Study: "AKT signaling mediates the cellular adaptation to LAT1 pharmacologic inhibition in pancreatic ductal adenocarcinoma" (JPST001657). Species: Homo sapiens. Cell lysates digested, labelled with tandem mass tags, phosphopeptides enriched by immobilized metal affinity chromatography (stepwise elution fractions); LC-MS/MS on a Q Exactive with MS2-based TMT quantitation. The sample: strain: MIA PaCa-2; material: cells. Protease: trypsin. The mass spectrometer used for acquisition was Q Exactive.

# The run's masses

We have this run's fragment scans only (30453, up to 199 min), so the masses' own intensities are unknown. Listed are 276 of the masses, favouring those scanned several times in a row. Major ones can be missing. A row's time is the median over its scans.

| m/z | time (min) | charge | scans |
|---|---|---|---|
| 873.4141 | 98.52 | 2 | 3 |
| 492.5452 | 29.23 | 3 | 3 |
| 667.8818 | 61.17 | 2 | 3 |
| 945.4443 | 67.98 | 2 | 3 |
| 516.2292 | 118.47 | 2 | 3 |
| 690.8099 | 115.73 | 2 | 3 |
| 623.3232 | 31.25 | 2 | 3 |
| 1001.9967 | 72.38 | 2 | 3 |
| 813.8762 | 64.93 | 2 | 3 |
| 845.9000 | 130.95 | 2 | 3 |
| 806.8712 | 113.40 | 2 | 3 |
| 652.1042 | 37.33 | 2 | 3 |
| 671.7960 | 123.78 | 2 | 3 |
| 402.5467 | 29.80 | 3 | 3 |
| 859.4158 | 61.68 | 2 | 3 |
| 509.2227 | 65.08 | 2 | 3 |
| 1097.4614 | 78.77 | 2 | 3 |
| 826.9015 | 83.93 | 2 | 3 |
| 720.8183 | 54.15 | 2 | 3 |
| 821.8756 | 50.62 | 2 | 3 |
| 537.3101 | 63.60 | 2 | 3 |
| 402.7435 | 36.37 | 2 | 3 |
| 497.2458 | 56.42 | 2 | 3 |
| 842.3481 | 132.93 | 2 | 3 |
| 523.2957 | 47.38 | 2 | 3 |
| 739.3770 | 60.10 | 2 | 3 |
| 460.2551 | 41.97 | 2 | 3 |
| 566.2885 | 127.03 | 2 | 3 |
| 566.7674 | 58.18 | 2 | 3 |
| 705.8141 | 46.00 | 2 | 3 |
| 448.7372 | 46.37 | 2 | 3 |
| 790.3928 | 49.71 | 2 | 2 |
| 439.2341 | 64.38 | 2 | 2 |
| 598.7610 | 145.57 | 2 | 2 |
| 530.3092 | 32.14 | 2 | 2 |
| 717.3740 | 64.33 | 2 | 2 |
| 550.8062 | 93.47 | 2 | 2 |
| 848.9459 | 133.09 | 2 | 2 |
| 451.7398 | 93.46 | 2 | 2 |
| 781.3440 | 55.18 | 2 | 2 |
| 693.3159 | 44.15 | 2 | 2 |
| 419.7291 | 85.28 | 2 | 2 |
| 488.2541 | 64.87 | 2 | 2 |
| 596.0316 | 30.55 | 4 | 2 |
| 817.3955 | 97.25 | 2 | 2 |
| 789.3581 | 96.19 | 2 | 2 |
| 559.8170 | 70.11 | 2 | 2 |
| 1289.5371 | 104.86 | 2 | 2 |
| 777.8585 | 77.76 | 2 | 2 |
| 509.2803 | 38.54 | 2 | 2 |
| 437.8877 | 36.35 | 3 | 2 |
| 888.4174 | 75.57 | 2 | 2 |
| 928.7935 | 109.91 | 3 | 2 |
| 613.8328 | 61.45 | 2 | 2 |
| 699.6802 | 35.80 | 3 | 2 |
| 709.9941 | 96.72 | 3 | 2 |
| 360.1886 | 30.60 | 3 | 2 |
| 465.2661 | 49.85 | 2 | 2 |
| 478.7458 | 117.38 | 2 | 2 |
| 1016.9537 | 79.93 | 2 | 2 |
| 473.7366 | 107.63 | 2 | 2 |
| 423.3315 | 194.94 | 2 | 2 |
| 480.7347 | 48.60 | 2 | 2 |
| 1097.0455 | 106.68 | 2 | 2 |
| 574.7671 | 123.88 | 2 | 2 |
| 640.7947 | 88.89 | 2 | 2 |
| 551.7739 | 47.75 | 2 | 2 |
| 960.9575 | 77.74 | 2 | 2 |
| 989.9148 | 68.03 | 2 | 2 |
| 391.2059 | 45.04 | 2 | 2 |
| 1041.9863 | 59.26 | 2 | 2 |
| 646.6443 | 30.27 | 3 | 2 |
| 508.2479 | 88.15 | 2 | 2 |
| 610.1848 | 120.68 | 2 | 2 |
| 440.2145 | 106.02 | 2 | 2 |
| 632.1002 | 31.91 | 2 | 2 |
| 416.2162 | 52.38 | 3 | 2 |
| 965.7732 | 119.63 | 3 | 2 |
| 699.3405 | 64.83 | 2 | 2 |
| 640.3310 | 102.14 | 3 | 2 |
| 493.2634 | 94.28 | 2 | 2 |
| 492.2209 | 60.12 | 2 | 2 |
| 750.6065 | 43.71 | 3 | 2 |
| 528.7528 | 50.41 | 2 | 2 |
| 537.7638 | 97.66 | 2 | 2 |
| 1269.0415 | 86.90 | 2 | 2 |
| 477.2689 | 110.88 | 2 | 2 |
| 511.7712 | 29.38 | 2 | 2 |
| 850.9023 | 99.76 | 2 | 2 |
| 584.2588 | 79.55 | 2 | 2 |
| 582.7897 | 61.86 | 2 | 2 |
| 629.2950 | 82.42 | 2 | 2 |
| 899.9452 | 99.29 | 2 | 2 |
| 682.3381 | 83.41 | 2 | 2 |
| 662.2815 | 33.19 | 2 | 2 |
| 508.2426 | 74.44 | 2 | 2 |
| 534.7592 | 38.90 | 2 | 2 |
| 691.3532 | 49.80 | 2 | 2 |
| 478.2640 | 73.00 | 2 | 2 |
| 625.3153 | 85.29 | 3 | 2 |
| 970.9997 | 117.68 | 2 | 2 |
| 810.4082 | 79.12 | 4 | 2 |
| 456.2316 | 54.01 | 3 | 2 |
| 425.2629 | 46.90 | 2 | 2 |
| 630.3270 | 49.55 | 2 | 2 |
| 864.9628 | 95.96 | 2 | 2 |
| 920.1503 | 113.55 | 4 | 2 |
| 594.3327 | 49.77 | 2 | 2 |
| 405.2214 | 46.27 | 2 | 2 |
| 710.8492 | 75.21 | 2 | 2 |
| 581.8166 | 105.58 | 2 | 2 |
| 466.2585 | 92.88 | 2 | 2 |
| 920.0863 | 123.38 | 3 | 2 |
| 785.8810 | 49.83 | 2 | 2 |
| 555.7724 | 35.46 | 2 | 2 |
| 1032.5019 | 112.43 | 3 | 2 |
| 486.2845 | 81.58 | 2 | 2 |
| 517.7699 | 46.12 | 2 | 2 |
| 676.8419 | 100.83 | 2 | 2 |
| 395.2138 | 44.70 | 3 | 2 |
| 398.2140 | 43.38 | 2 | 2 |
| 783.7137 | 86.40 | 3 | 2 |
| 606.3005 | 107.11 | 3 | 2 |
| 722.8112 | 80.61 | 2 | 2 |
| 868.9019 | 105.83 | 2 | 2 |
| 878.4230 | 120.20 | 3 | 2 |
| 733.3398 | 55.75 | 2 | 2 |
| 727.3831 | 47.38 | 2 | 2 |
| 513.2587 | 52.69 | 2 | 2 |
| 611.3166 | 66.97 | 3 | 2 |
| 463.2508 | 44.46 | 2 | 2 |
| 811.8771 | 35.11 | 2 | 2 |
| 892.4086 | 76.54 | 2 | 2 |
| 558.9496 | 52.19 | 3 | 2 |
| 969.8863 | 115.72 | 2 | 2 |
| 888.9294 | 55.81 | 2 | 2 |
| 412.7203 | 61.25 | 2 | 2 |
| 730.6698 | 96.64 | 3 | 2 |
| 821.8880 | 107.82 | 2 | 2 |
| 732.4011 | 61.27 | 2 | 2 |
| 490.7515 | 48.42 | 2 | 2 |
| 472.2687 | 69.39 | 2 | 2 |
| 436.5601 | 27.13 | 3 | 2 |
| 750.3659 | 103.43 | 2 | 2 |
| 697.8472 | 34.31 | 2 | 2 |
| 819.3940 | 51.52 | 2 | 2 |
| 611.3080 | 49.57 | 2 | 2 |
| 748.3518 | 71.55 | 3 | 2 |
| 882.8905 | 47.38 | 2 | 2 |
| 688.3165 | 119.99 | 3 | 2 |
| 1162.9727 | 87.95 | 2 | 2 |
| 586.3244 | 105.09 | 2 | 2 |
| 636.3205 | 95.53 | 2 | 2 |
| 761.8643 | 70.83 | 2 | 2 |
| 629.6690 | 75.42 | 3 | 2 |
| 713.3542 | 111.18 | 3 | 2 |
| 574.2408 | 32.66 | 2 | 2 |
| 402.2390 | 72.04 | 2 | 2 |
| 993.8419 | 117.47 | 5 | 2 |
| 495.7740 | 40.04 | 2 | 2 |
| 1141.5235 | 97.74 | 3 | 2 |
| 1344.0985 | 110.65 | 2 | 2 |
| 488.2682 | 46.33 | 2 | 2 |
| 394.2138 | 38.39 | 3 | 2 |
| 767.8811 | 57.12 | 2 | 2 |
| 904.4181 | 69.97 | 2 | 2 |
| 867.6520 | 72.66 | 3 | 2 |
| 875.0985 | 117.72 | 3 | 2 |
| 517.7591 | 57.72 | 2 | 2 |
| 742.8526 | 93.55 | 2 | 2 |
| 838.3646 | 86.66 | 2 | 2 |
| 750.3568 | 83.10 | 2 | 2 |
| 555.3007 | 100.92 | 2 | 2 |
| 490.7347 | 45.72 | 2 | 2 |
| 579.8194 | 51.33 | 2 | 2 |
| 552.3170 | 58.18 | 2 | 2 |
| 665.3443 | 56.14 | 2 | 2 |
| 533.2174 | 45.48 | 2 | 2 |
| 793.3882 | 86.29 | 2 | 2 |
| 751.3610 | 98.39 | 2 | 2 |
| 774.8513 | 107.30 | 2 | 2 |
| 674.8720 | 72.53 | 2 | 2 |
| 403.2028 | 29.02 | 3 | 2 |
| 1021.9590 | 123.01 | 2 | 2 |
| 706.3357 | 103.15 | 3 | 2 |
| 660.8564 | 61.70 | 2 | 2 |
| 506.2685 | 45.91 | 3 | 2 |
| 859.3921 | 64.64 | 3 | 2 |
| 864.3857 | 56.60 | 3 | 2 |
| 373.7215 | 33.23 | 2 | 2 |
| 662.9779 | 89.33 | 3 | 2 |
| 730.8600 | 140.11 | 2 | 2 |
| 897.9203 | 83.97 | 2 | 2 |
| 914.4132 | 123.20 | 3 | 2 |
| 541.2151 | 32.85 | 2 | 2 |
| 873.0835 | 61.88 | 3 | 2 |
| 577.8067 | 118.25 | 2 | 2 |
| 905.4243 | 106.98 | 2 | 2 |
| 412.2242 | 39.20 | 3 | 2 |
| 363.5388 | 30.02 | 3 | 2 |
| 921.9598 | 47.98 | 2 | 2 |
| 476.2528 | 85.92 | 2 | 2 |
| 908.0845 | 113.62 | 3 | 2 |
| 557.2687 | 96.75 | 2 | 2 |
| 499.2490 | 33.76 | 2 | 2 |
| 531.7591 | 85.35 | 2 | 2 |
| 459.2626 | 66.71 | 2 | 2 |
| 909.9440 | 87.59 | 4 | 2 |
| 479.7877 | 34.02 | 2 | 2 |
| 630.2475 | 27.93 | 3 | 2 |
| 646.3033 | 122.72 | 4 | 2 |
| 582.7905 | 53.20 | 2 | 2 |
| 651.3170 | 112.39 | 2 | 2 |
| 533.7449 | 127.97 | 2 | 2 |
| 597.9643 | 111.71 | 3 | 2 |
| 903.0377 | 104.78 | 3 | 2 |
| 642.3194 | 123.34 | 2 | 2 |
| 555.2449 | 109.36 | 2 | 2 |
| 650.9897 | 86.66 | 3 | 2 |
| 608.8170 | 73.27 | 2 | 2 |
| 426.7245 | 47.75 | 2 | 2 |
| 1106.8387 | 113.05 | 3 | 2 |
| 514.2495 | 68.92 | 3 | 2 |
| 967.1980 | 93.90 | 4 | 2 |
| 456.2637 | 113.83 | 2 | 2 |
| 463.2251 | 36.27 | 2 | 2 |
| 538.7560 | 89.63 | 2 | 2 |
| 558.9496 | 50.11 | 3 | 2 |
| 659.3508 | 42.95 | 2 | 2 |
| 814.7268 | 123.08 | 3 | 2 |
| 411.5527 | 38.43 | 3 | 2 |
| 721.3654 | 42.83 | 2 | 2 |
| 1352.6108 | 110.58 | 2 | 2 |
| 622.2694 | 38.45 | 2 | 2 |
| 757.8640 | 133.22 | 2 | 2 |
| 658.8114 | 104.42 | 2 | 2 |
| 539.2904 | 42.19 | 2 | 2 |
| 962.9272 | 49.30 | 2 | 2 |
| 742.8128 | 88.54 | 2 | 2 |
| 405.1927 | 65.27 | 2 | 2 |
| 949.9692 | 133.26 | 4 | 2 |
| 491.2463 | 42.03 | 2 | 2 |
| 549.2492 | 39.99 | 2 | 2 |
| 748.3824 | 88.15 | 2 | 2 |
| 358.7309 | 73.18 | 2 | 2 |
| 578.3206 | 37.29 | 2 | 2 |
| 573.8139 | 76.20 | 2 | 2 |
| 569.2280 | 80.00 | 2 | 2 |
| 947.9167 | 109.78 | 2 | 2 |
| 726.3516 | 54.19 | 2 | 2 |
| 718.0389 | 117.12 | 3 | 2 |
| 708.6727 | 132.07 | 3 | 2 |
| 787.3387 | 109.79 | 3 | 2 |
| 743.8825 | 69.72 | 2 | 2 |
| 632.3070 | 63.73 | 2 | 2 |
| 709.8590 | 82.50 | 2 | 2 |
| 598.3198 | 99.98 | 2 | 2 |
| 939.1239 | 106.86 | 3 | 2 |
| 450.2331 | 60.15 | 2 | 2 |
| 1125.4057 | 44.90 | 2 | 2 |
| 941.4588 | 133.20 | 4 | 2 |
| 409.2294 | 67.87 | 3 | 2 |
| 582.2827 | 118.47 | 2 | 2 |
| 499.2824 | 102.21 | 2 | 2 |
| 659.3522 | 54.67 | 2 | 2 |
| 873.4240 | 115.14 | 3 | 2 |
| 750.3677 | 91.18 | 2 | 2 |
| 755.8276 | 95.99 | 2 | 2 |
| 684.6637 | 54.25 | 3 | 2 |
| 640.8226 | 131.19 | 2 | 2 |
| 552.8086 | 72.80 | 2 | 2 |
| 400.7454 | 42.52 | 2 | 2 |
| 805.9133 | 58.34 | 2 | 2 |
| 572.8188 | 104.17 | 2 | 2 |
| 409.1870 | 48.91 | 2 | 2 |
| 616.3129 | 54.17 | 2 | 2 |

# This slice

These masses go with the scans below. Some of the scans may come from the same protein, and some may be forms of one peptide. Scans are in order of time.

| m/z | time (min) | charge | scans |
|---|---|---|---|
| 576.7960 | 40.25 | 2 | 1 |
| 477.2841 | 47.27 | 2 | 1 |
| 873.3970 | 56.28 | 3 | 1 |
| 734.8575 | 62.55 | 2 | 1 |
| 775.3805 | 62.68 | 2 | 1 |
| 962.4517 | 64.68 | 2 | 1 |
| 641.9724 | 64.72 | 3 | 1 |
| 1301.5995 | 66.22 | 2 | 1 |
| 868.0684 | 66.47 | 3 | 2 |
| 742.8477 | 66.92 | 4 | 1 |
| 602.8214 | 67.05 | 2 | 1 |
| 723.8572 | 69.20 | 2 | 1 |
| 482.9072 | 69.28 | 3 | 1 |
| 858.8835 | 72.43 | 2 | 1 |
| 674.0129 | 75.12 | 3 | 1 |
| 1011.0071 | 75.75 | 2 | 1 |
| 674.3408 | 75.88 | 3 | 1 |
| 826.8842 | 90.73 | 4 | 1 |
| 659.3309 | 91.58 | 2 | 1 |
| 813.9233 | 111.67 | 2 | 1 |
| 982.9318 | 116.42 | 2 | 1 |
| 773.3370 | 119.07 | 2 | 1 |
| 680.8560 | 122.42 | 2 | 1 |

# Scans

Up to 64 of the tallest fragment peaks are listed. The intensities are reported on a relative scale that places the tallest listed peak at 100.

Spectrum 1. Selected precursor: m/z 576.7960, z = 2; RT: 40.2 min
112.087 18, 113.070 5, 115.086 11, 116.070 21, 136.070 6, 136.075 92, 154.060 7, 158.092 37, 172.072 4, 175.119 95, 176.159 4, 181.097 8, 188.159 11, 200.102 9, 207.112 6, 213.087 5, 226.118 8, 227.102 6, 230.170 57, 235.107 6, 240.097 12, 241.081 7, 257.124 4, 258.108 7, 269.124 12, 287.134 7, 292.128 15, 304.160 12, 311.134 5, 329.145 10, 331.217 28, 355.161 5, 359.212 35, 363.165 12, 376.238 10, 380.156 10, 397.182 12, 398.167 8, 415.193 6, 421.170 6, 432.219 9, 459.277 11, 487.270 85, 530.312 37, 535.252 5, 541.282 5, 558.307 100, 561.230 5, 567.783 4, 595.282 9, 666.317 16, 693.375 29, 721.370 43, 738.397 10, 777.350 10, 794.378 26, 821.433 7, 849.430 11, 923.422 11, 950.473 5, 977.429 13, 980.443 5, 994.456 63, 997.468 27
Suggested sequence: [TMT6plex]-EQAYQER, firm, 99%
Ions assigned:
- 175.119: y1
- 304.160: y2
- 432.219: y3
- 595.282: y4
- 666.317: y5
- 794.378: y6
- 359.212: b1
- 487.270: b2
- 558.307: b3
- 721.370: b4
- 849.430: b5
- 158.092: y1-NH3
- 287.134: y2-NH3
- 415.193: y3-NH3
- 777.350: y6-NH3
- 541.282: b3-NH3
- 331.217: a1
- 459.277: a2
- 530.312: a3
- 693.375: a4
- 821.433: a5
- 200.102: int QA
- 207.112: int AY-CO
- 235.107: int AY
- 240.097: int QE-H2O
- 258.108: int QE
- 292.128: int YQ
- 363.165: int QAY
- 421.170: int YQE
- 112.087: immonium R-NH3
- 136.075: immonium Y
- 230.170: tag ion

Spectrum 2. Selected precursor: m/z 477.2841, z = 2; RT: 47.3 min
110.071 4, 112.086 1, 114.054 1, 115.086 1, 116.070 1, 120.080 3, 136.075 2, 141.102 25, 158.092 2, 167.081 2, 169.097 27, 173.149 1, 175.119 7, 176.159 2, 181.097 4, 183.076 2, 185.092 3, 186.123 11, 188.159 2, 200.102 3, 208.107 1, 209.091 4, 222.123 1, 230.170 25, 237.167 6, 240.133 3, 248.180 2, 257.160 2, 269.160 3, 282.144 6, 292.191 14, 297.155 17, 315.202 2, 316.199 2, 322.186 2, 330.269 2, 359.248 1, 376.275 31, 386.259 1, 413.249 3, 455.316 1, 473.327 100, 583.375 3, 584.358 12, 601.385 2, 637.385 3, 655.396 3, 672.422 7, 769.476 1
Suggested sequence: [Acetyl]-AAPAQPK[TMT6plex], firm, 99%
Ions assigned:
- 376.275: y1
- 473.327: y2
- 601.385: y3
- 672.422: y4
- 769.476: y5
- 114.054: b1
- 185.092: b2
- 282.144: b3
- 359.248: y1-NH3
- 455.316: y2-H2O
- 583.375: y3-H2O
- 584.358: y3-NH3
- 655.396: y4-NH3
- 167.081: b2-H2O
- 141.102: int AP-CO
- 169.097: int AP
- 200.102: int AQ
- 240.133: int APA
- 297.155: int PAQ
- 230.170: tag ion

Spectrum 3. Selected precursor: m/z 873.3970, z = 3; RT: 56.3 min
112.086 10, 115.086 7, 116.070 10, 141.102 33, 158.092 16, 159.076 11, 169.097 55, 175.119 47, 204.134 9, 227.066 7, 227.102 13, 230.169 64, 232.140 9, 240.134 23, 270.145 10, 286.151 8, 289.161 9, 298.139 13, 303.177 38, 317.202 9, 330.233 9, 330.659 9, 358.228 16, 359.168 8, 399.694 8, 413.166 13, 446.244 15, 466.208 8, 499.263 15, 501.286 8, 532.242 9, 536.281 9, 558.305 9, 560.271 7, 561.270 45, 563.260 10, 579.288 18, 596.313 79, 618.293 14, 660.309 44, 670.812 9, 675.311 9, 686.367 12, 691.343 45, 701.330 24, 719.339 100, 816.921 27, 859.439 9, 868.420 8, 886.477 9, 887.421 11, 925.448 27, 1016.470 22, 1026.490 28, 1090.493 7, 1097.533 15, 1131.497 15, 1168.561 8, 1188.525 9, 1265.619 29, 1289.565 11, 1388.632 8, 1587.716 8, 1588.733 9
Suggested sequence: [TMT6plex]-SEDGTPAEDGTPAATGGSQPPSM[Oxidation]GR, firm, 99%
Ions assigned:
- 175.119: y1
- 232.140: y2
- 466.208: y4
- 563.260: y5
- 660.309: y6
- 330.659: y6++
- 1090.493: y11
- 317.202: b1
- 446.244: b2
- 561.270: b3
- 618.293: b4
- 719.339: b5
- 887.421: b7
- 1016.470: b8
- 1131.497: b9
- 1188.525: b10
- 1289.565: b11
- 158.092: y1-NH3
- 499.263: y5-CH4SO
- 596.313: y6-CH4SO
- 868.420: y9-CH4SO
- 925.448: y10-CH4SO
- 1026.490: y11-CH4SO
- 1097.533: y12-CH4SO
- 1168.561: y13-CH4SO
- 1265.619: y14-CH4SO
- 701.330: b5-H2O
- 691.343: a5
- 859.439: a7
- 240.134: int PAA
- 270.145: int TPA
- 298.139: int PAE
- 413.166: int PAED
- 112.086: immonium R-NH3
- 230.169: tag ion
Likely also present: [TMT6plex]-QAEQLSAAGEGGDAGR, charge 2, m/z 873.43; its peaks: y3 303.177, y6 532.242, b3 558.305, b4 686.367, b6 886.477, y15 1388.632

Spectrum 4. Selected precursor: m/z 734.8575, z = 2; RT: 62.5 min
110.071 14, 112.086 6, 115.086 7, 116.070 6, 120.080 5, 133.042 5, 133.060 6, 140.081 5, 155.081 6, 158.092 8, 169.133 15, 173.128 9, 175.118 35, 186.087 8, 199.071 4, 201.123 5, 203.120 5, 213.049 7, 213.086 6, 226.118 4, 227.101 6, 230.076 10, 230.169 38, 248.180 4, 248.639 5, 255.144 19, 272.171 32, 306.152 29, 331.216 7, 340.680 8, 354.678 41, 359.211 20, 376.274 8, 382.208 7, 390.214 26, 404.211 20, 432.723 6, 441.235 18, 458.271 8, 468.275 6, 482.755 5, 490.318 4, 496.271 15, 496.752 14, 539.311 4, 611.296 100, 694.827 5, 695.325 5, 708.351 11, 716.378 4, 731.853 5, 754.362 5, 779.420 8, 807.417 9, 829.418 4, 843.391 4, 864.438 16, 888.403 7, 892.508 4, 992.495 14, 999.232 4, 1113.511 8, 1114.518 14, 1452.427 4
Suggested sequence: none found

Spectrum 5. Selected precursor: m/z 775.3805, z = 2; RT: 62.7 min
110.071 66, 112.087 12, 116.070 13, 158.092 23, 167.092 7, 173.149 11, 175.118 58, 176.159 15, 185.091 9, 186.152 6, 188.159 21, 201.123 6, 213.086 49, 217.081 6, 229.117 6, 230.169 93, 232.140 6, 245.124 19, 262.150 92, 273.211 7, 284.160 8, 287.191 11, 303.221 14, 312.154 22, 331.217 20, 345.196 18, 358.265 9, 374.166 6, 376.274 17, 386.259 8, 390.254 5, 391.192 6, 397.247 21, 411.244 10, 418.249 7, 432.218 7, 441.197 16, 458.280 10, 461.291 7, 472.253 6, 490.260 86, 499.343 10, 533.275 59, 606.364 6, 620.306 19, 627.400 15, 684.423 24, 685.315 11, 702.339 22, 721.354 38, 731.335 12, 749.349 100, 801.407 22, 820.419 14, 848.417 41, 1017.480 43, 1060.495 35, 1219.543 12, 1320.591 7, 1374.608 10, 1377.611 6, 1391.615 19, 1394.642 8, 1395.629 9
Suggested sequence: [TMT6plex]-TSDSEVPDVESR, firm, 99%
Ions assigned:
- 175.118: y1
- 262.150: y2
- 391.192: y3
- 490.260: y4
- 702.339: y6
- 801.407: y7
- 1017.480: y9
- 1219.543: y11
- 331.217: b1
- 418.249: b2
- 533.275: b3
- 620.306: b4
- 749.349: b5
- 848.417: b6
- 1060.495: b8
- 158.092: y1-NH3
- 245.124: y2-NH3
- 374.166: y3-NH3
- 472.253: y4-H2O
- 685.315: y6-NH3
- 731.335: b5-H2O
- 303.221: a1
- 390.254: a2
- 721.354: a5
- 820.419: a6
- 185.091: int PD-CO
- 201.123: int EV-CO
- 213.086: int PD
- 217.081: int SE
- 229.117: int EV
- 312.154: int VPD
- 441.197: int EVPD
- 112.087: immonium R-NH3
- 230.169: tag ion

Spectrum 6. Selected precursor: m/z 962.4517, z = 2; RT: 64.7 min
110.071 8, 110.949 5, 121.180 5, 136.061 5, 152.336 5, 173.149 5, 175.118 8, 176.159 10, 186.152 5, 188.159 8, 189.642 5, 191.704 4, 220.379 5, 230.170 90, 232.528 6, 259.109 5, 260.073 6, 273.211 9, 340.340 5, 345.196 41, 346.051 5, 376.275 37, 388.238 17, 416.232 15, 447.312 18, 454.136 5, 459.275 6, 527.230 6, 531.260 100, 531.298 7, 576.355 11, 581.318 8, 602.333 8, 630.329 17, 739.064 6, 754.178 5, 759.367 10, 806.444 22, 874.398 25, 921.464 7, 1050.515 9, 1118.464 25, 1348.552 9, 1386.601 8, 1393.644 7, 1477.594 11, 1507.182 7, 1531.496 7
Suggested sequence: [TMT6plex]-DADVEDEDTEEAK[TMT6plex], good, 90%
Ions assigned:
- 376.275: y1
- 447.312: y2
- 576.355: y3
- 806.444: y5
- 921.464: y6
- 1050.515: y7
- 1393.644: y10
- 345.196: b1
- 416.232: b2
- 531.260: b3
- 630.329: b4
- 759.367: b5
- 874.398: b6
- 1118.464: b8
- 1348.552: b10
- 1477.594: b11
- 388.238: a2
- 602.333: a4
- 230.170: tag ion

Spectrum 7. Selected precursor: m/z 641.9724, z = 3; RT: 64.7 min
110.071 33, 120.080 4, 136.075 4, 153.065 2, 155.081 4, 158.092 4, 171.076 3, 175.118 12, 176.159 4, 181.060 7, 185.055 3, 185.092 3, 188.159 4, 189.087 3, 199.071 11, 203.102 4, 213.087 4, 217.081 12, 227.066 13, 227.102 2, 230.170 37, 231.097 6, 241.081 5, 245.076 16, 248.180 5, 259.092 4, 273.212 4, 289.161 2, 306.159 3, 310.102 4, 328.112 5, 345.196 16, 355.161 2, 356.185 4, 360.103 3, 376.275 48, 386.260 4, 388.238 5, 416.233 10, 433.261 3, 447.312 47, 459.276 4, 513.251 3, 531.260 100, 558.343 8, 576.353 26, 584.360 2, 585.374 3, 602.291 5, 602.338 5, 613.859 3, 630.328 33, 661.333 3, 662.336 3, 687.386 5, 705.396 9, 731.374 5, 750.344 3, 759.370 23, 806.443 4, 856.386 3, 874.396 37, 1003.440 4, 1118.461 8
Same neutral mass as scan 6, at another charge and at about the same time. Shared peaks include that scan's b4, b5, b6, b8, y1, y2, y3 and y5.
Suggested sequence: [TMT6plex]-DADVEDEDTEEAK[TMT6plex], firm, 99%
Ions assigned:
- 376.275: y1
- 447.312: y2
- 576.353: y3
- 705.396: y4
- 806.443: y5
- 345.196: b1
- 416.233: b2
- 531.260: b3
- 630.328: b4
- 759.370: b5
- 874.396: b6
- 1003.440: b7
- 1118.461: b8
- 558.343: y3-H2O
- 687.386: y4-H2O
- 513.251: b3-H2O
- 856.386: b6-H2O
- 388.238: a2
- 731.374: a5
- 189.087: int DT-CO
- 199.071: int DT-H2O
- 203.102: int TE-CO
- 213.087: int TE-H2O
- 217.081: int DT
- 227.066: int ED-H2O
- 231.097: int TE
- 241.081: int EE-H2O
- 245.076: int ED
- 259.092: int EE
- 360.103: int DED
- 230.170: tag ion

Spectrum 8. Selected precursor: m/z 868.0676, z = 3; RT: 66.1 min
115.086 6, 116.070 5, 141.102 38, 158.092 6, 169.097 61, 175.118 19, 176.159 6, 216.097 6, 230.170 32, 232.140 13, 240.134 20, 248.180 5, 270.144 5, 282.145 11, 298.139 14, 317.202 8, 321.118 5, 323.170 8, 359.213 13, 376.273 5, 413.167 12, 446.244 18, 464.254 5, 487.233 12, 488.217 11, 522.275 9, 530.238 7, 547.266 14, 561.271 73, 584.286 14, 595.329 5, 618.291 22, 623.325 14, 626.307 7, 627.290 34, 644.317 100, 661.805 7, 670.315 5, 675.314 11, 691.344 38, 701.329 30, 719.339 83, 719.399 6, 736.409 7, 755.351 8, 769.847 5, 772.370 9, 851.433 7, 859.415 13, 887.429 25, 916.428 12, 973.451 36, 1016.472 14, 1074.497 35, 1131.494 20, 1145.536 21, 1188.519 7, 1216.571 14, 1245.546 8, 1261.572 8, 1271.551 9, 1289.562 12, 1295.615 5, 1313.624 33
Relative to scan 3, the neutral mass is about 15.99 Da lighter. Recurring here: that scan's b5, b7, b8, b9, b10, b11, y1 and y2. Moved by the same mass: scan 3's y5 to 547.266, y6 to 644.317, y11 to 1074.497.
Suggested sequence: [TMT6plex]-SEDGTPAEDGTPAATGGSQPPSMGR, firm, 99%
Ions assigned:
- 175.118: y1
- 232.140: y2
- 547.266: y5
- 644.317: y6
- 772.370: y7
- 859.415: y8
- 916.428: y9
- 973.451: y10
- 487.233: y10++
- 1074.497: y11
- 1145.536: y12
- 1216.571: y13
- 1313.624: y14
- 317.202: b1
- 446.244: b2
- 561.271: b3
- 618.291: b4
- 719.339: b5
- 887.429: b7
- 1016.472: b8
- 1131.494: b9
- 1188.519: b10
- 1289.562: b11
- 158.092: y1-NH3
- 530.238: y5-NH3
- 626.307: y6-H2O
- 627.290: y6-NH3
- 755.351: y7-NH3
- 1295.615: y14-H2O
- 701.329: b5-H2O
- 1271.551: b11-H2O
- 691.344: a5
- 1261.572: a11
- 141.102: int PA-CO
- 169.097: int PA
- 216.097: int SQ
- 240.134: int PAA
- 270.144: int TPA
- 282.145: int PPS
- 298.139: int PAE
- 323.170: int QPP
- 413.167: int PAED
- 230.170: tag ion

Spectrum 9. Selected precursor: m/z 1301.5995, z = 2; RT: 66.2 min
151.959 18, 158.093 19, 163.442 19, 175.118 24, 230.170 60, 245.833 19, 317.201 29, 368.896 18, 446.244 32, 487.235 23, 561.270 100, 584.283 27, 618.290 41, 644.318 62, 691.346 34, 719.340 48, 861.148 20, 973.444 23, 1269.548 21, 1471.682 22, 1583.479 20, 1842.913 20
Same neutral mass as scan 8, at another charge and at about the same time. The peaks in common include that scan's b1, b2, b3, b4, b5, y1, y6 and y10.
Suggested sequence: [TMT6plex]-SEDGTPAEDGTPAATGGSQPPSMGR, good, 90%
Ions assigned:
- 175.118: y1
- 644.318: y6
- 973.444: y10
- 1471.682: y16
- 317.201: b1
- 446.244: b2
- 561.270: b3
- 618.290: b4
- 719.340: b5
- 158.093: y1-NH3
- 691.346: a5
- 230.170: tag ion

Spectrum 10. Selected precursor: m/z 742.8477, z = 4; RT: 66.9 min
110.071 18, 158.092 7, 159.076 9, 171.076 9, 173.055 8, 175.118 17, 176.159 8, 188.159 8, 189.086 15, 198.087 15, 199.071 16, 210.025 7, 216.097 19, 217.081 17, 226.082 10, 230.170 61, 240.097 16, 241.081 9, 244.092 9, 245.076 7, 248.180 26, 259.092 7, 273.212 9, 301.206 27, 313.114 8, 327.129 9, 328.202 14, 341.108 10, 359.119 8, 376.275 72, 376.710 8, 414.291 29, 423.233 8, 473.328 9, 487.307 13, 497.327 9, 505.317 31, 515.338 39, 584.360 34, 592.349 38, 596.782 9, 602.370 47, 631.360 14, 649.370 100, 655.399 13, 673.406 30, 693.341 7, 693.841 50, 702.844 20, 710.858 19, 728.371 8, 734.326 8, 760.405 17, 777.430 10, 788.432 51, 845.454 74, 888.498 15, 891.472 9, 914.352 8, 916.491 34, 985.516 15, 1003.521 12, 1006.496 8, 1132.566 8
Suggested sequence: [TMT6plex]-ALTSADGASEEQSQNDEDNQGSEK[TMT6plex], firm, 99%
Ions assigned:
- 376.275: y1
- 505.317: y2
- 592.349: y3
- 649.370: y4
- 777.430: y5
- 891.472: y6
- 1006.496: y7
- 301.206: b1
- 414.291: b2
- 515.338: b3
- 602.370: b4
- 673.406: b5
- 788.432: b6
- 845.454: b7
- 916.491: b8
- 1003.521: b9
- 1132.566: b10
- 487.307: y2-H2O
- 631.360: y4-H2O
- 760.405: y5-NH3
- 497.327: b3-H2O
- 584.360: b4-H2O
- 655.399: b5-H2O
- 985.516: b9-H2O
- 273.212: a1
- 888.498: a8
- 159.076: int SA
- 171.076: int TS-H2O
- 173.055: int DG
- 189.086: int TS
- 198.087: int QS-H2O
- 199.071: int SE-H2O
- 216.097: int QS
- 217.081: int SE
- 241.081: int EE-H2O
- 244.092: int ADG
- 245.076: int DE
- 259.092: int EE
- 341.108: int NDE-H2O
- 359.119: int NDE
- 230.170: tag ion

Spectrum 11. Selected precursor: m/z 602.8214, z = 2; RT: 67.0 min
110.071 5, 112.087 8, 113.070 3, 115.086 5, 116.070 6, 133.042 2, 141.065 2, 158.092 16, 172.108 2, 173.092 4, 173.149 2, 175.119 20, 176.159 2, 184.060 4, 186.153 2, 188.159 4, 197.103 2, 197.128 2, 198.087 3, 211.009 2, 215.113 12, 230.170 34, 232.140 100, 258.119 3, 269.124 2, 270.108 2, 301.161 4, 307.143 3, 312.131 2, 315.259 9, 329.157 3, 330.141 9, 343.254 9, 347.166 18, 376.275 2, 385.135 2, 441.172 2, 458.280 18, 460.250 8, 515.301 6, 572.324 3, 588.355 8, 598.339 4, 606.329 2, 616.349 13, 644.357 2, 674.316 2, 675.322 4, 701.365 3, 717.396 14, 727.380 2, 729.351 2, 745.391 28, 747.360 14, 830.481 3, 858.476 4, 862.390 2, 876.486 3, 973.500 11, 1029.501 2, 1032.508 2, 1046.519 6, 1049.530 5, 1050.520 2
Suggested sequence: [TMT6plex]-LDGTEIN[Deamidated]GR, firm, 99%
Ions assigned:
- 175.119: y1
- 232.140: y2
- 347.166: y3
- 460.250: y4
- 747.360: y7
- 862.390: y8
- 343.254: b1
- 458.280: b2
- 515.301: b3
- 616.349: b4
- 745.391: b5
- 858.476: b6
- 973.500: b7
- 158.092: y1-NH3
- 215.113: y2-NH3
- 329.157: y3-H2O
- 330.141: y3-NH3
- 729.351: y7-H2O
- 598.339: b4-H2O
- 727.380: b5-H2O
- 315.259: a1
- 588.355: a4
- 717.396: a5
- 830.481: a6
- 112.087: immonium R-NH3
- 230.170: tag ion

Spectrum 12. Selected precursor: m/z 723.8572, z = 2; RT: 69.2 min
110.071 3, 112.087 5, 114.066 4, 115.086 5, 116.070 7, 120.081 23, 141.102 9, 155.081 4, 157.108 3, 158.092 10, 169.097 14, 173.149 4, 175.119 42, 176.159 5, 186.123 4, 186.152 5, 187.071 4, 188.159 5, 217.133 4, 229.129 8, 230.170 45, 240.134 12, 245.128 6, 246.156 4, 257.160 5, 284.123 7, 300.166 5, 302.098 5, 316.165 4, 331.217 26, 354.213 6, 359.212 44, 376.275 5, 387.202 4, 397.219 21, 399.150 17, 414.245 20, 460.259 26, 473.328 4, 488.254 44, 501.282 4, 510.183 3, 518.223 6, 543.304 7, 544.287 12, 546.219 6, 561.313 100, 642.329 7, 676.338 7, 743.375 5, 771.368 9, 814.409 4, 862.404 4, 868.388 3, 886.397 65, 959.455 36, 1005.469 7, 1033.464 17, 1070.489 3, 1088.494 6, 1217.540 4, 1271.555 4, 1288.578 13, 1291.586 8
Suggested sequence: [TMT6plex]-EEPGEDFPAAR, firm, 99%
Ions assigned:
- 175.119: y1
- 246.156: y2
- 414.245: y4
- 561.313: y5
- 676.338: y6
- 862.404: y8
- 959.455: y9
- 1088.494: y10
- 359.212: b1
- 488.254: b2
- 642.329: b4
- 771.368: b5
- 886.397: b6
- 1033.464: b7
- 157.108: y1-H2O
- 158.092: y1-NH3
- 229.129: y2-NH3
- 300.166: y3-NH3
- 397.219: y4-NH3
- 544.287: y5-NH3
- 1070.489: y10-H2O
- 868.388: b6-H2O
- 331.217: a1
- 460.259: a2
- 743.375: a5
- 1005.469: a7
- 141.102: int PA-CO
- 155.081: int PG
- 169.097: int PA
- 187.071: int GE
- 217.133: int FP-CO
- 240.134: int PAA
- 245.128: int FP
- 284.123: int EPG
- 302.098: int GED
- 316.165: int FPA
- 387.202: int FPAA
- 399.150: int PGED
- 546.219: int PGEDF
- 112.087: immonium R-NH3
- 120.081: immonium F
- 230.170: tag ion

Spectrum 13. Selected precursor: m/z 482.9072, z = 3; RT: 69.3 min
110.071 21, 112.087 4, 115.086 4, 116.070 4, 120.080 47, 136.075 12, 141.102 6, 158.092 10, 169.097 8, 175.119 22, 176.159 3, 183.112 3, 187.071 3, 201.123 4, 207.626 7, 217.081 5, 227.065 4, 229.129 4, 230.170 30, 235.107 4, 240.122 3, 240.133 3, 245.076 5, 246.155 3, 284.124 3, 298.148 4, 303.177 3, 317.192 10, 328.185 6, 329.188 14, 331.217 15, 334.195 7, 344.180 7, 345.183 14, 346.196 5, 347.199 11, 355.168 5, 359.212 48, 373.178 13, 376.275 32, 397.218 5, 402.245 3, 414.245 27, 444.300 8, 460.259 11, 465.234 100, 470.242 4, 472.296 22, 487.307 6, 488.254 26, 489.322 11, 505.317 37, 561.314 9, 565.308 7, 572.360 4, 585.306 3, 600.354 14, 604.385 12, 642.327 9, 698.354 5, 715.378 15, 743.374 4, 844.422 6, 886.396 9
Same neutral mass as scan 12, at another charge and at about the same time. The peaks in common include scan 12's b1, b2, b4, b6, y1, y2, y4 and y5.
Suggested sequence: [TMT6plex]-EEPGEDFPAAR, firm, 99%
Ions assigned:
- 175.119: y1
- 246.155: y2
- 317.192: y3
- 414.245: y4
- 207.626: y4++
- 561.314: y5
- 359.212: b1
- 488.254: b2
- 585.306: b3
- 642.327: b4
- 886.396: b6
- 158.092: y1-NH3
- 229.129: y2-NH3
- 397.218: y4-NH3
- 470.242: b2-H2O
- 331.217: a1
- 460.259: a2
- 240.133: int PAA
- 284.124: int EPG
- 112.087: immonium R-NH3
- 120.080: immonium F
- 230.170: tag ion

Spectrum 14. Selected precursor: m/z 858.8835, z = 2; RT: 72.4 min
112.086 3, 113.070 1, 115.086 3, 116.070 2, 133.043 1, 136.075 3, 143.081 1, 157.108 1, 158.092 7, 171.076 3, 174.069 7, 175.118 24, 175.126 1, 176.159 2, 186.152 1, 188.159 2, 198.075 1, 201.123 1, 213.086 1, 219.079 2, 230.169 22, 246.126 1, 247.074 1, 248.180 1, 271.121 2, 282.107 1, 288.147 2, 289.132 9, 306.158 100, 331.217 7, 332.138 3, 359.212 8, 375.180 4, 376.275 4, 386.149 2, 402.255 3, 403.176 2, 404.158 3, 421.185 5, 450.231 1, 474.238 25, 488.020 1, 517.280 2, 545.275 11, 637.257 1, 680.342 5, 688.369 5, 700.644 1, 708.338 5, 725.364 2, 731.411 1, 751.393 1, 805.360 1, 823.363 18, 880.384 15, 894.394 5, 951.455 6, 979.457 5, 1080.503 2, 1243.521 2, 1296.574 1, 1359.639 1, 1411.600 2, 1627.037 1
Suggested sequence: [TMT6plex]-EDAYDGVTSEN[Deamidated]MR, firm, 99%
Ions assigned:
- 175.118: y1
- 306.158: y2
- 421.185: y3
- 637.257: y5
- 894.394: y8
- 1243.521: y11
- 359.212: b1
- 474.238: b2
- 545.275: b3
- 708.338: b4
- 823.363: b5
- 880.384: b6
- 979.457: b7
- 1080.503: b8
- 1296.574: b10
- 1411.600: b11
- 157.108: y1-H2O
- 158.092: y1-NH3
- 288.147: y2-H2O
- 289.132: y2-NH3
- 403.176: y3-H2O
- 404.158: y3-NH3
- 805.360: b5-H2O
- 331.217: a1
- 517.280: a3
- 680.342: a4
- 951.455: a7
- 201.123: int VT
- 219.079: int N[Deamidated]M-CO
- 247.074: int N[Deamidated]M
- 112.086: immonium R-NH3
- 136.075: immonium Y
- 230.169: tag ion

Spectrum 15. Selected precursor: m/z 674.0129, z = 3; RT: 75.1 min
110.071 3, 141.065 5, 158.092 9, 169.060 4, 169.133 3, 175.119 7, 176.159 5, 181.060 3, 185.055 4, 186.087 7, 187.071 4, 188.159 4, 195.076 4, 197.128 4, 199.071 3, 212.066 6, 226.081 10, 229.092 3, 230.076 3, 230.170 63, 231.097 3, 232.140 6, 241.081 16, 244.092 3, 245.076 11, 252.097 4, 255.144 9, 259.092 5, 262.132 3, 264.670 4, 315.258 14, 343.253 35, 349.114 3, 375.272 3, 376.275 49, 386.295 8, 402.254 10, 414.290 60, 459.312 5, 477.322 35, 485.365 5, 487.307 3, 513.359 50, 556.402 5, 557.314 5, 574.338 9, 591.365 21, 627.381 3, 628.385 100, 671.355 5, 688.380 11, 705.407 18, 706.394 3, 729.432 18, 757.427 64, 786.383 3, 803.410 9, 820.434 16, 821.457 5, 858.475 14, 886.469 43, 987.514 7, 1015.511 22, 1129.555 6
Suggested sequence: [TMT6plex]-LAVDEEENADNNTK[TMT6plex], firm, 99%
Ions assigned:
- 376.275: y1
- 477.322: y2
- 591.365: y3
- 705.407: y4
- 820.434: y5
- 343.253: b1
- 414.290: b2
- 513.359: b3
- 628.385: b4
- 757.427: b5
- 886.469: b6
- 1015.511: b7
- 1129.555: b8
- 459.312: y2-H2O
- 574.338: y3-NH3
- 688.380: y4-NH3
- 803.410: y5-NH3
- 315.258: a1
- 386.295: a2
- 485.365: a3
- 729.432: a5
- 858.475: a6
- 987.514: a7
- 158.092: int NA-CO
- 186.087: int NA
- 187.071: int AD
- 226.081: int EN-H2O
- 229.092: int NN
- 230.076: int DN
- 231.097: int EE-CO
- 241.081: int EE-H2O
- 244.092: int EN
- 245.076: int DE
- 259.092: int EE
- 230.170: tag ion

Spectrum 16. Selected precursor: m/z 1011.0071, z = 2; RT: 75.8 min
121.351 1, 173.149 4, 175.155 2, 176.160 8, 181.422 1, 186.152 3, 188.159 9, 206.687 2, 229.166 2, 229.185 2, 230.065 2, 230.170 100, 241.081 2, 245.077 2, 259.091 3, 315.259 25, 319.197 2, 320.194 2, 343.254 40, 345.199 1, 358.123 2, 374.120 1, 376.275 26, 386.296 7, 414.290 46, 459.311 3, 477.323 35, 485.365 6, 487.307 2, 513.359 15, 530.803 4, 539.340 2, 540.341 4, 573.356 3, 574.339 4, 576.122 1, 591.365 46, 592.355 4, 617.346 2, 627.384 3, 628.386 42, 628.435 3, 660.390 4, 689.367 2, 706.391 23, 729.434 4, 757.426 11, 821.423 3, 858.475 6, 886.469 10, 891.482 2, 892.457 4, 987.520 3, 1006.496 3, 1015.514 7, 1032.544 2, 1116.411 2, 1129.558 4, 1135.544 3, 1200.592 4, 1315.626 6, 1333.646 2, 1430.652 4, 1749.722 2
Compared with scan 15, the neutral mass is about 0.98 Da heavier. Shared peaks include scan 15's b4, b5, b6, b7, b8, y1, y2 and y3. Shifted by that mass: scan 15's y4 to 706.391, y5 to 821.423.
Suggested sequence: [TMT6plex]-LAVDEEENADN[Deamidated]NTK[TMT6plex], firm, 98%
Ions assigned:
- 376.275: y1
- 477.323: y2
- 591.365: y3
- 706.391: y4
- 821.423: y5
- 892.457: y6
- 1006.496: y7
- 1135.544: y8
- 343.254: b1
- 414.290: b2
- 513.359: b3
- 628.386: b4
- 757.426: b5
- 886.469: b6
- 1015.514: b7
- 1129.558: b8
- 1200.592: b9
- 1315.626: b10
- 1430.652: b11
- 459.311: y2-H2O
- 573.356: y3-H2O
- 574.339: y3-NH3
- 689.367: y4-NH3
- 315.259: a1
- 386.296: a2
- 485.365: a3
- 729.434: a5
- 858.475: a6
- 987.520: a7
- 241.081: int EE-H2O
- 245.077: int DE
- 259.091: int EE
- 374.120: int DEE
- 230.170: tag ion

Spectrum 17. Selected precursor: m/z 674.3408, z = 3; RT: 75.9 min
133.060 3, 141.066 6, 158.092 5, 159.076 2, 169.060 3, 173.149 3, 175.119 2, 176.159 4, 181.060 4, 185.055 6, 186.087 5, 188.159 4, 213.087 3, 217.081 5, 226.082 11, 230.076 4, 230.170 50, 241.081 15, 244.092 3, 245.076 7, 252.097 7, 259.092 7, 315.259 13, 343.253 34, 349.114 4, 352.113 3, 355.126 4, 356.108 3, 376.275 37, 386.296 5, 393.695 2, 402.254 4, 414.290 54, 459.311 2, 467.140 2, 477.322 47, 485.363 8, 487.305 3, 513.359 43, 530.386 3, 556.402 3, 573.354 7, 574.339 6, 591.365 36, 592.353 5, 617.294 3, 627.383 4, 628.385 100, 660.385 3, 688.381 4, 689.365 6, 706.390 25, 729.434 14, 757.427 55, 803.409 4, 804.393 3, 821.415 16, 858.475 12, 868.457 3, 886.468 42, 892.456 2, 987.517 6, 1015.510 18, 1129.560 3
Same neutral mass as scan 16, at another charge and at about the same time. Shared peaks include scan 16's b7, b8, y1, y2, y3, y4, y5 and y6.
Suggested sequence: [TMT6plex]-LAVDEEENADN[Deamidated]NTK[TMT6plex], good, 90%; else [TMT6plex]-LAVDEEENADNN[Deamidated]TK[TMT6plex], speculative, 5%
The peaks do not settle the modification site.
Ions assigned (best match):
- 376.275: y1
- 477.322: y2
- 591.365: y3
- 706.390: y4
- 821.415: y5
- 892.456: y6
- 343.253: b1
- 414.290: b2
- 513.359: b3
- 628.385: b4
- 757.427: b5
- 886.468: b6
- 1015.510: b7
- 1129.560: b8
- 459.311: y2-H2O
- 573.354: y3-H2O
- 574.339: y3-NH3
- 688.381: y4-H2O
- 689.365: y4-NH3
- 803.409: y5-H2O
- 804.393: y5-NH3
- 868.457: b6-H2O
- 315.259: a1
- 386.296: a2
- 485.363: a3
- 729.434: a5
- 858.475: a6
- 987.517: a7
- 158.092: int NA-CO
- 186.087: int NA
- 217.081: int DE-CO
- 226.082: int EN-H2O
- 230.076: int N[Deamidated]N
- 241.081: int EE-H2O
- 244.092: int EN
- 245.076: int DE
- 259.092: int EE
- 230.170: tag ion

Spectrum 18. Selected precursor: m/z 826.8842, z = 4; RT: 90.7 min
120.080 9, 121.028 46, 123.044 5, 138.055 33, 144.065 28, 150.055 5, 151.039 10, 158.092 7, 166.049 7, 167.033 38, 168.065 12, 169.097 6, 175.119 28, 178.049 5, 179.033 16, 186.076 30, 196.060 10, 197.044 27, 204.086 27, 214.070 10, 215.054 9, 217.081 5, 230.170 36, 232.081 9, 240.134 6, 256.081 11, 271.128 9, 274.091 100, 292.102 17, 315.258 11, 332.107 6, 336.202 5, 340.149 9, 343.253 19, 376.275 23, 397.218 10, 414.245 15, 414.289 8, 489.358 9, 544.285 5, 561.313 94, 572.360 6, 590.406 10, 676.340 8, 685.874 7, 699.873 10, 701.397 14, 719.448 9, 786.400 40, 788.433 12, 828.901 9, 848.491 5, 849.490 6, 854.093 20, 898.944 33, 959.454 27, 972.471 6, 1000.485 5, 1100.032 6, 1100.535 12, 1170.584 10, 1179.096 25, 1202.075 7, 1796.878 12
Suggested sequence: [TMT6plex]-LAGTESPVREEPGEDFPAAR with O-linked sugar of composition HexNAc1Hex1NeuAc2 (+947.323 Da); the site is not settled, good, 90%
Ions assigned:
- 175.119: y1
- 414.245: y4
- 561.313: y5
- 676.340: y6
- 959.454: y9
- 828.901: y15++
- 343.253: b1
- 414.289: b2
- 572.360: b4
- 701.397: b5
- 788.433: b6
- 699.873: b11++
- 1796.878: b15
- 898.944: b15++
- 972.471: b16++
- 158.092: y1-NH3
- 397.218: y4-NH3
- 544.285: y5-NH3
- 315.258: a1
- 138.055: HexNAc fragment oxonium
- 144.065: HexNAc fragment oxonium
- 168.065: HexNAc-2H2O oxonium
- 186.076: HexNAc-H2O oxonium
- 204.086: HexNAc oxonium
- 274.091: NeuAc-H2O oxonium
- 292.102: NeuAc oxonium
- 786.400: Y0+++
- 854.093: Y1+++
- 1179.096: Y0++
- 169.097: int PA
- 217.081: int ES
- 240.134: int PAA
- 120.080: immonium F
- 230.170: tag ion

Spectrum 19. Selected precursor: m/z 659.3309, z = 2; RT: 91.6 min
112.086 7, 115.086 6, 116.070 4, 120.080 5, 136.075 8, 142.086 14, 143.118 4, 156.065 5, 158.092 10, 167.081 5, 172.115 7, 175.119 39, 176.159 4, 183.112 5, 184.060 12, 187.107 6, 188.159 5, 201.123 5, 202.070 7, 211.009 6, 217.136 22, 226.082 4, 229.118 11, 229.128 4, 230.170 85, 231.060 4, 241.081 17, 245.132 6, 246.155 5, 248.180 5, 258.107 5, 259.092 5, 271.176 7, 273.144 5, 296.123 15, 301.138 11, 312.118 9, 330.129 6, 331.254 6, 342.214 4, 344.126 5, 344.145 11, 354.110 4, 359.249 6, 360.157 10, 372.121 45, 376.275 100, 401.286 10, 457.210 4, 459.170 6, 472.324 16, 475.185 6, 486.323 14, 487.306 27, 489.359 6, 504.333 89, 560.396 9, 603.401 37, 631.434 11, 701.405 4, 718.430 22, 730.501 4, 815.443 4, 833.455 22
Suggested sequence: no reliable match

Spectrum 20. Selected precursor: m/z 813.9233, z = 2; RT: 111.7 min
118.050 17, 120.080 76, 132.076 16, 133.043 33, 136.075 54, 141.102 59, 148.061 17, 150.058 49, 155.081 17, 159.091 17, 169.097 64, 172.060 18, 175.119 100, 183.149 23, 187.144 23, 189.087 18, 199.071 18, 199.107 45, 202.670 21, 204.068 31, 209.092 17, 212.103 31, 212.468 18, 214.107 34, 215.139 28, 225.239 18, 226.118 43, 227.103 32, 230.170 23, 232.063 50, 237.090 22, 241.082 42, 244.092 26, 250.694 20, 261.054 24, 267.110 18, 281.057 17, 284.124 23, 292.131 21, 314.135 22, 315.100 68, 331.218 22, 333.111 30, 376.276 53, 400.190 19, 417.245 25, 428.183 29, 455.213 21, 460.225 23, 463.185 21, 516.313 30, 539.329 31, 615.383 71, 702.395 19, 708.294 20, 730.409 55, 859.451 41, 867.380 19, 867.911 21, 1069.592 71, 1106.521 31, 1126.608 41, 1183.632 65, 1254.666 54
Suggested sequence: unassigned

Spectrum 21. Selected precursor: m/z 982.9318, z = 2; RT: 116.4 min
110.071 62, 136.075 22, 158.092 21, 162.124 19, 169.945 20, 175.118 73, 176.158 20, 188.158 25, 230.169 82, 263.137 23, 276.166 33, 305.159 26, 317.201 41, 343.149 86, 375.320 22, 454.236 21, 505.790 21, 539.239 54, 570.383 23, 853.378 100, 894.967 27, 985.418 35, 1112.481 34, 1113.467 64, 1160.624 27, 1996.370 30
Suggested sequence: [TMT6plex]-SYEEDMEIAEGC[Carbamidomethyl]FR, good, 90%
Ions assigned:
- 175.118: y1
- 539.239: y4
- 1112.481: y9
- 317.201: b1
- 853.378: b5
- 1113.467: b7
- 158.092: y1-NH3
- 305.159: y2-NH3
- 136.075: immonium Y
- 230.169: tag ion

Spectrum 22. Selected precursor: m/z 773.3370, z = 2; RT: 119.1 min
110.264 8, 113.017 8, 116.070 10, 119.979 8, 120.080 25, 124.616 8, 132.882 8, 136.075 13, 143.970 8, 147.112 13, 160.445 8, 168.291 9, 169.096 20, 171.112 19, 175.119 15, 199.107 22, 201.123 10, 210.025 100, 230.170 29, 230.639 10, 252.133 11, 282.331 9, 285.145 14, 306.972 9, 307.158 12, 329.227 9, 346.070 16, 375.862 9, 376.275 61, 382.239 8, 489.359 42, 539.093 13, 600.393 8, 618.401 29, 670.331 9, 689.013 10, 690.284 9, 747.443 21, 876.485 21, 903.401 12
Suggested sequence: unassigned

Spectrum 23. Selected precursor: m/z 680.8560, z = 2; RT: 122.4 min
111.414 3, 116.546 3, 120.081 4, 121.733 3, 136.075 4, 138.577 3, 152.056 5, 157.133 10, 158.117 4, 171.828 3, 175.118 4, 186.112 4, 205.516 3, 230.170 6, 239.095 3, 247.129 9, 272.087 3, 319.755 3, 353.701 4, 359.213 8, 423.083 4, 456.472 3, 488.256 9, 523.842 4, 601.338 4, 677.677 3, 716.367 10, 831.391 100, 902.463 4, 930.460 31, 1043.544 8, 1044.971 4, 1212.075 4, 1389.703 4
Suggested sequence: [TMT6plex]-EELDDVIALD, firm, 99%
Ions assigned:
- 247.129: y2
- 359.213: b1
- 488.256: b2
- 601.338: b3
- 716.367: b4
- 831.391: b5
- 930.460: b6
- 1043.544: b7
- 902.463: a6
- 230.170: tag ion

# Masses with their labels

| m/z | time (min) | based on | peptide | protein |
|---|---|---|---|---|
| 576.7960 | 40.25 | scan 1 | [TMT6plex]-EQAYQER | AQR |
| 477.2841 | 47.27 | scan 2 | [Acetyl]-AAPAQPK[TMT6plex] | AQR |
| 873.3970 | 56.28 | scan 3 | [TMT6plex]-SEDGTPAEDGTPAATGGSQPPSM[Oxidation]GR | MYBBP1A |
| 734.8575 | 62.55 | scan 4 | not assigned | - |
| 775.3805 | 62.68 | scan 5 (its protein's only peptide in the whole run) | [TMT6plex]-TSDSEVPDVESR | PPP1R21 (rests on one peptide) |
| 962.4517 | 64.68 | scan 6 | [TMT6plex]-DADVEDEDTEEAK[TMT6plex] | AQR |
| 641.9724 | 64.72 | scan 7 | [TMT6plex]-DADVEDEDTEEAK[TMT6plex] | AQR |
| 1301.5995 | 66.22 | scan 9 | [TMT6plex]-SEDGTPAEDGTPAATGGSQPPSMGR | MYBBP1A |
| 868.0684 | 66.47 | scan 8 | [TMT6plex]-SEDGTPAEDGTPAATGGSQPPSMGR | MYBBP1A |
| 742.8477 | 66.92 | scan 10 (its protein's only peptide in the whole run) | [TMT6plex]-ALTSADGASEEQSQNDEDNQGSEK[TMT6plex] | MRPS27 (rests on one peptide) |
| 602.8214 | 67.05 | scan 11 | [TMT6plex]-LDGTEIN[Deamidated]GR | SRSF6 |
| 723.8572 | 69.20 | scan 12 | [TMT6plex]-EEPGEDFPAAR | TFRC |
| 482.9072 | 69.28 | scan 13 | [TMT6plex]-EEPGEDFPAAR | TFRC |
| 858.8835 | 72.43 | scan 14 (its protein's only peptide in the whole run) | [TMT6plex]-EDAYDGVTSEN[Deamidated]MR | TMEM106B (rests on one peptide) |
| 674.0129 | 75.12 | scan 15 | [TMT6plex]-LAVDEEENADNNTK[TMT6plex] | TFRC |
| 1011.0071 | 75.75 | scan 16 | [TMT6plex]-LAVDEEENADN[Deamidated]NTK[TMT6plex] | TFRC |
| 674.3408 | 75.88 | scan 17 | [TMT6plex]-LAVDEEENADN[Deamidated]NTK[TMT6plex] (site uncertain) | TFRC |
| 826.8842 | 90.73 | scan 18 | [TMT6plex]-LAGTESPVREEPGEDFPAAR + O-linked sugar of composition HexNAc1Hex1NeuAc2 (+947.323 Da) (site open) | TFRC |
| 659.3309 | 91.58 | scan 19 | not assigned | - |
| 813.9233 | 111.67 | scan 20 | not assigned | - |
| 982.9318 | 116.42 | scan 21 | [TMT6plex]-SYEEDMEIAEGC[Carbamidomethyl]FR | AQR |
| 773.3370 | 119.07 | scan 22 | not assigned | - |
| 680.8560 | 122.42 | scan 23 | [TMT6plex]-EELDDVIALD | UBA2 |

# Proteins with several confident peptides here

- Scans 1, 2, 6, 7 and 21: 4 peptides of RNA helicase aquarius (AQR, O60306). These scans cover residues 2-8, 213-219, 763-775 and 986-999 of its 1485 residues.
- Scans 12, 13, 15, 16, 17 and 18: 3 peptides of Transferrin receptor protein 1 (TFRC, P02786). These scans cover residues 40-53 and 101-120 of its 760 residues.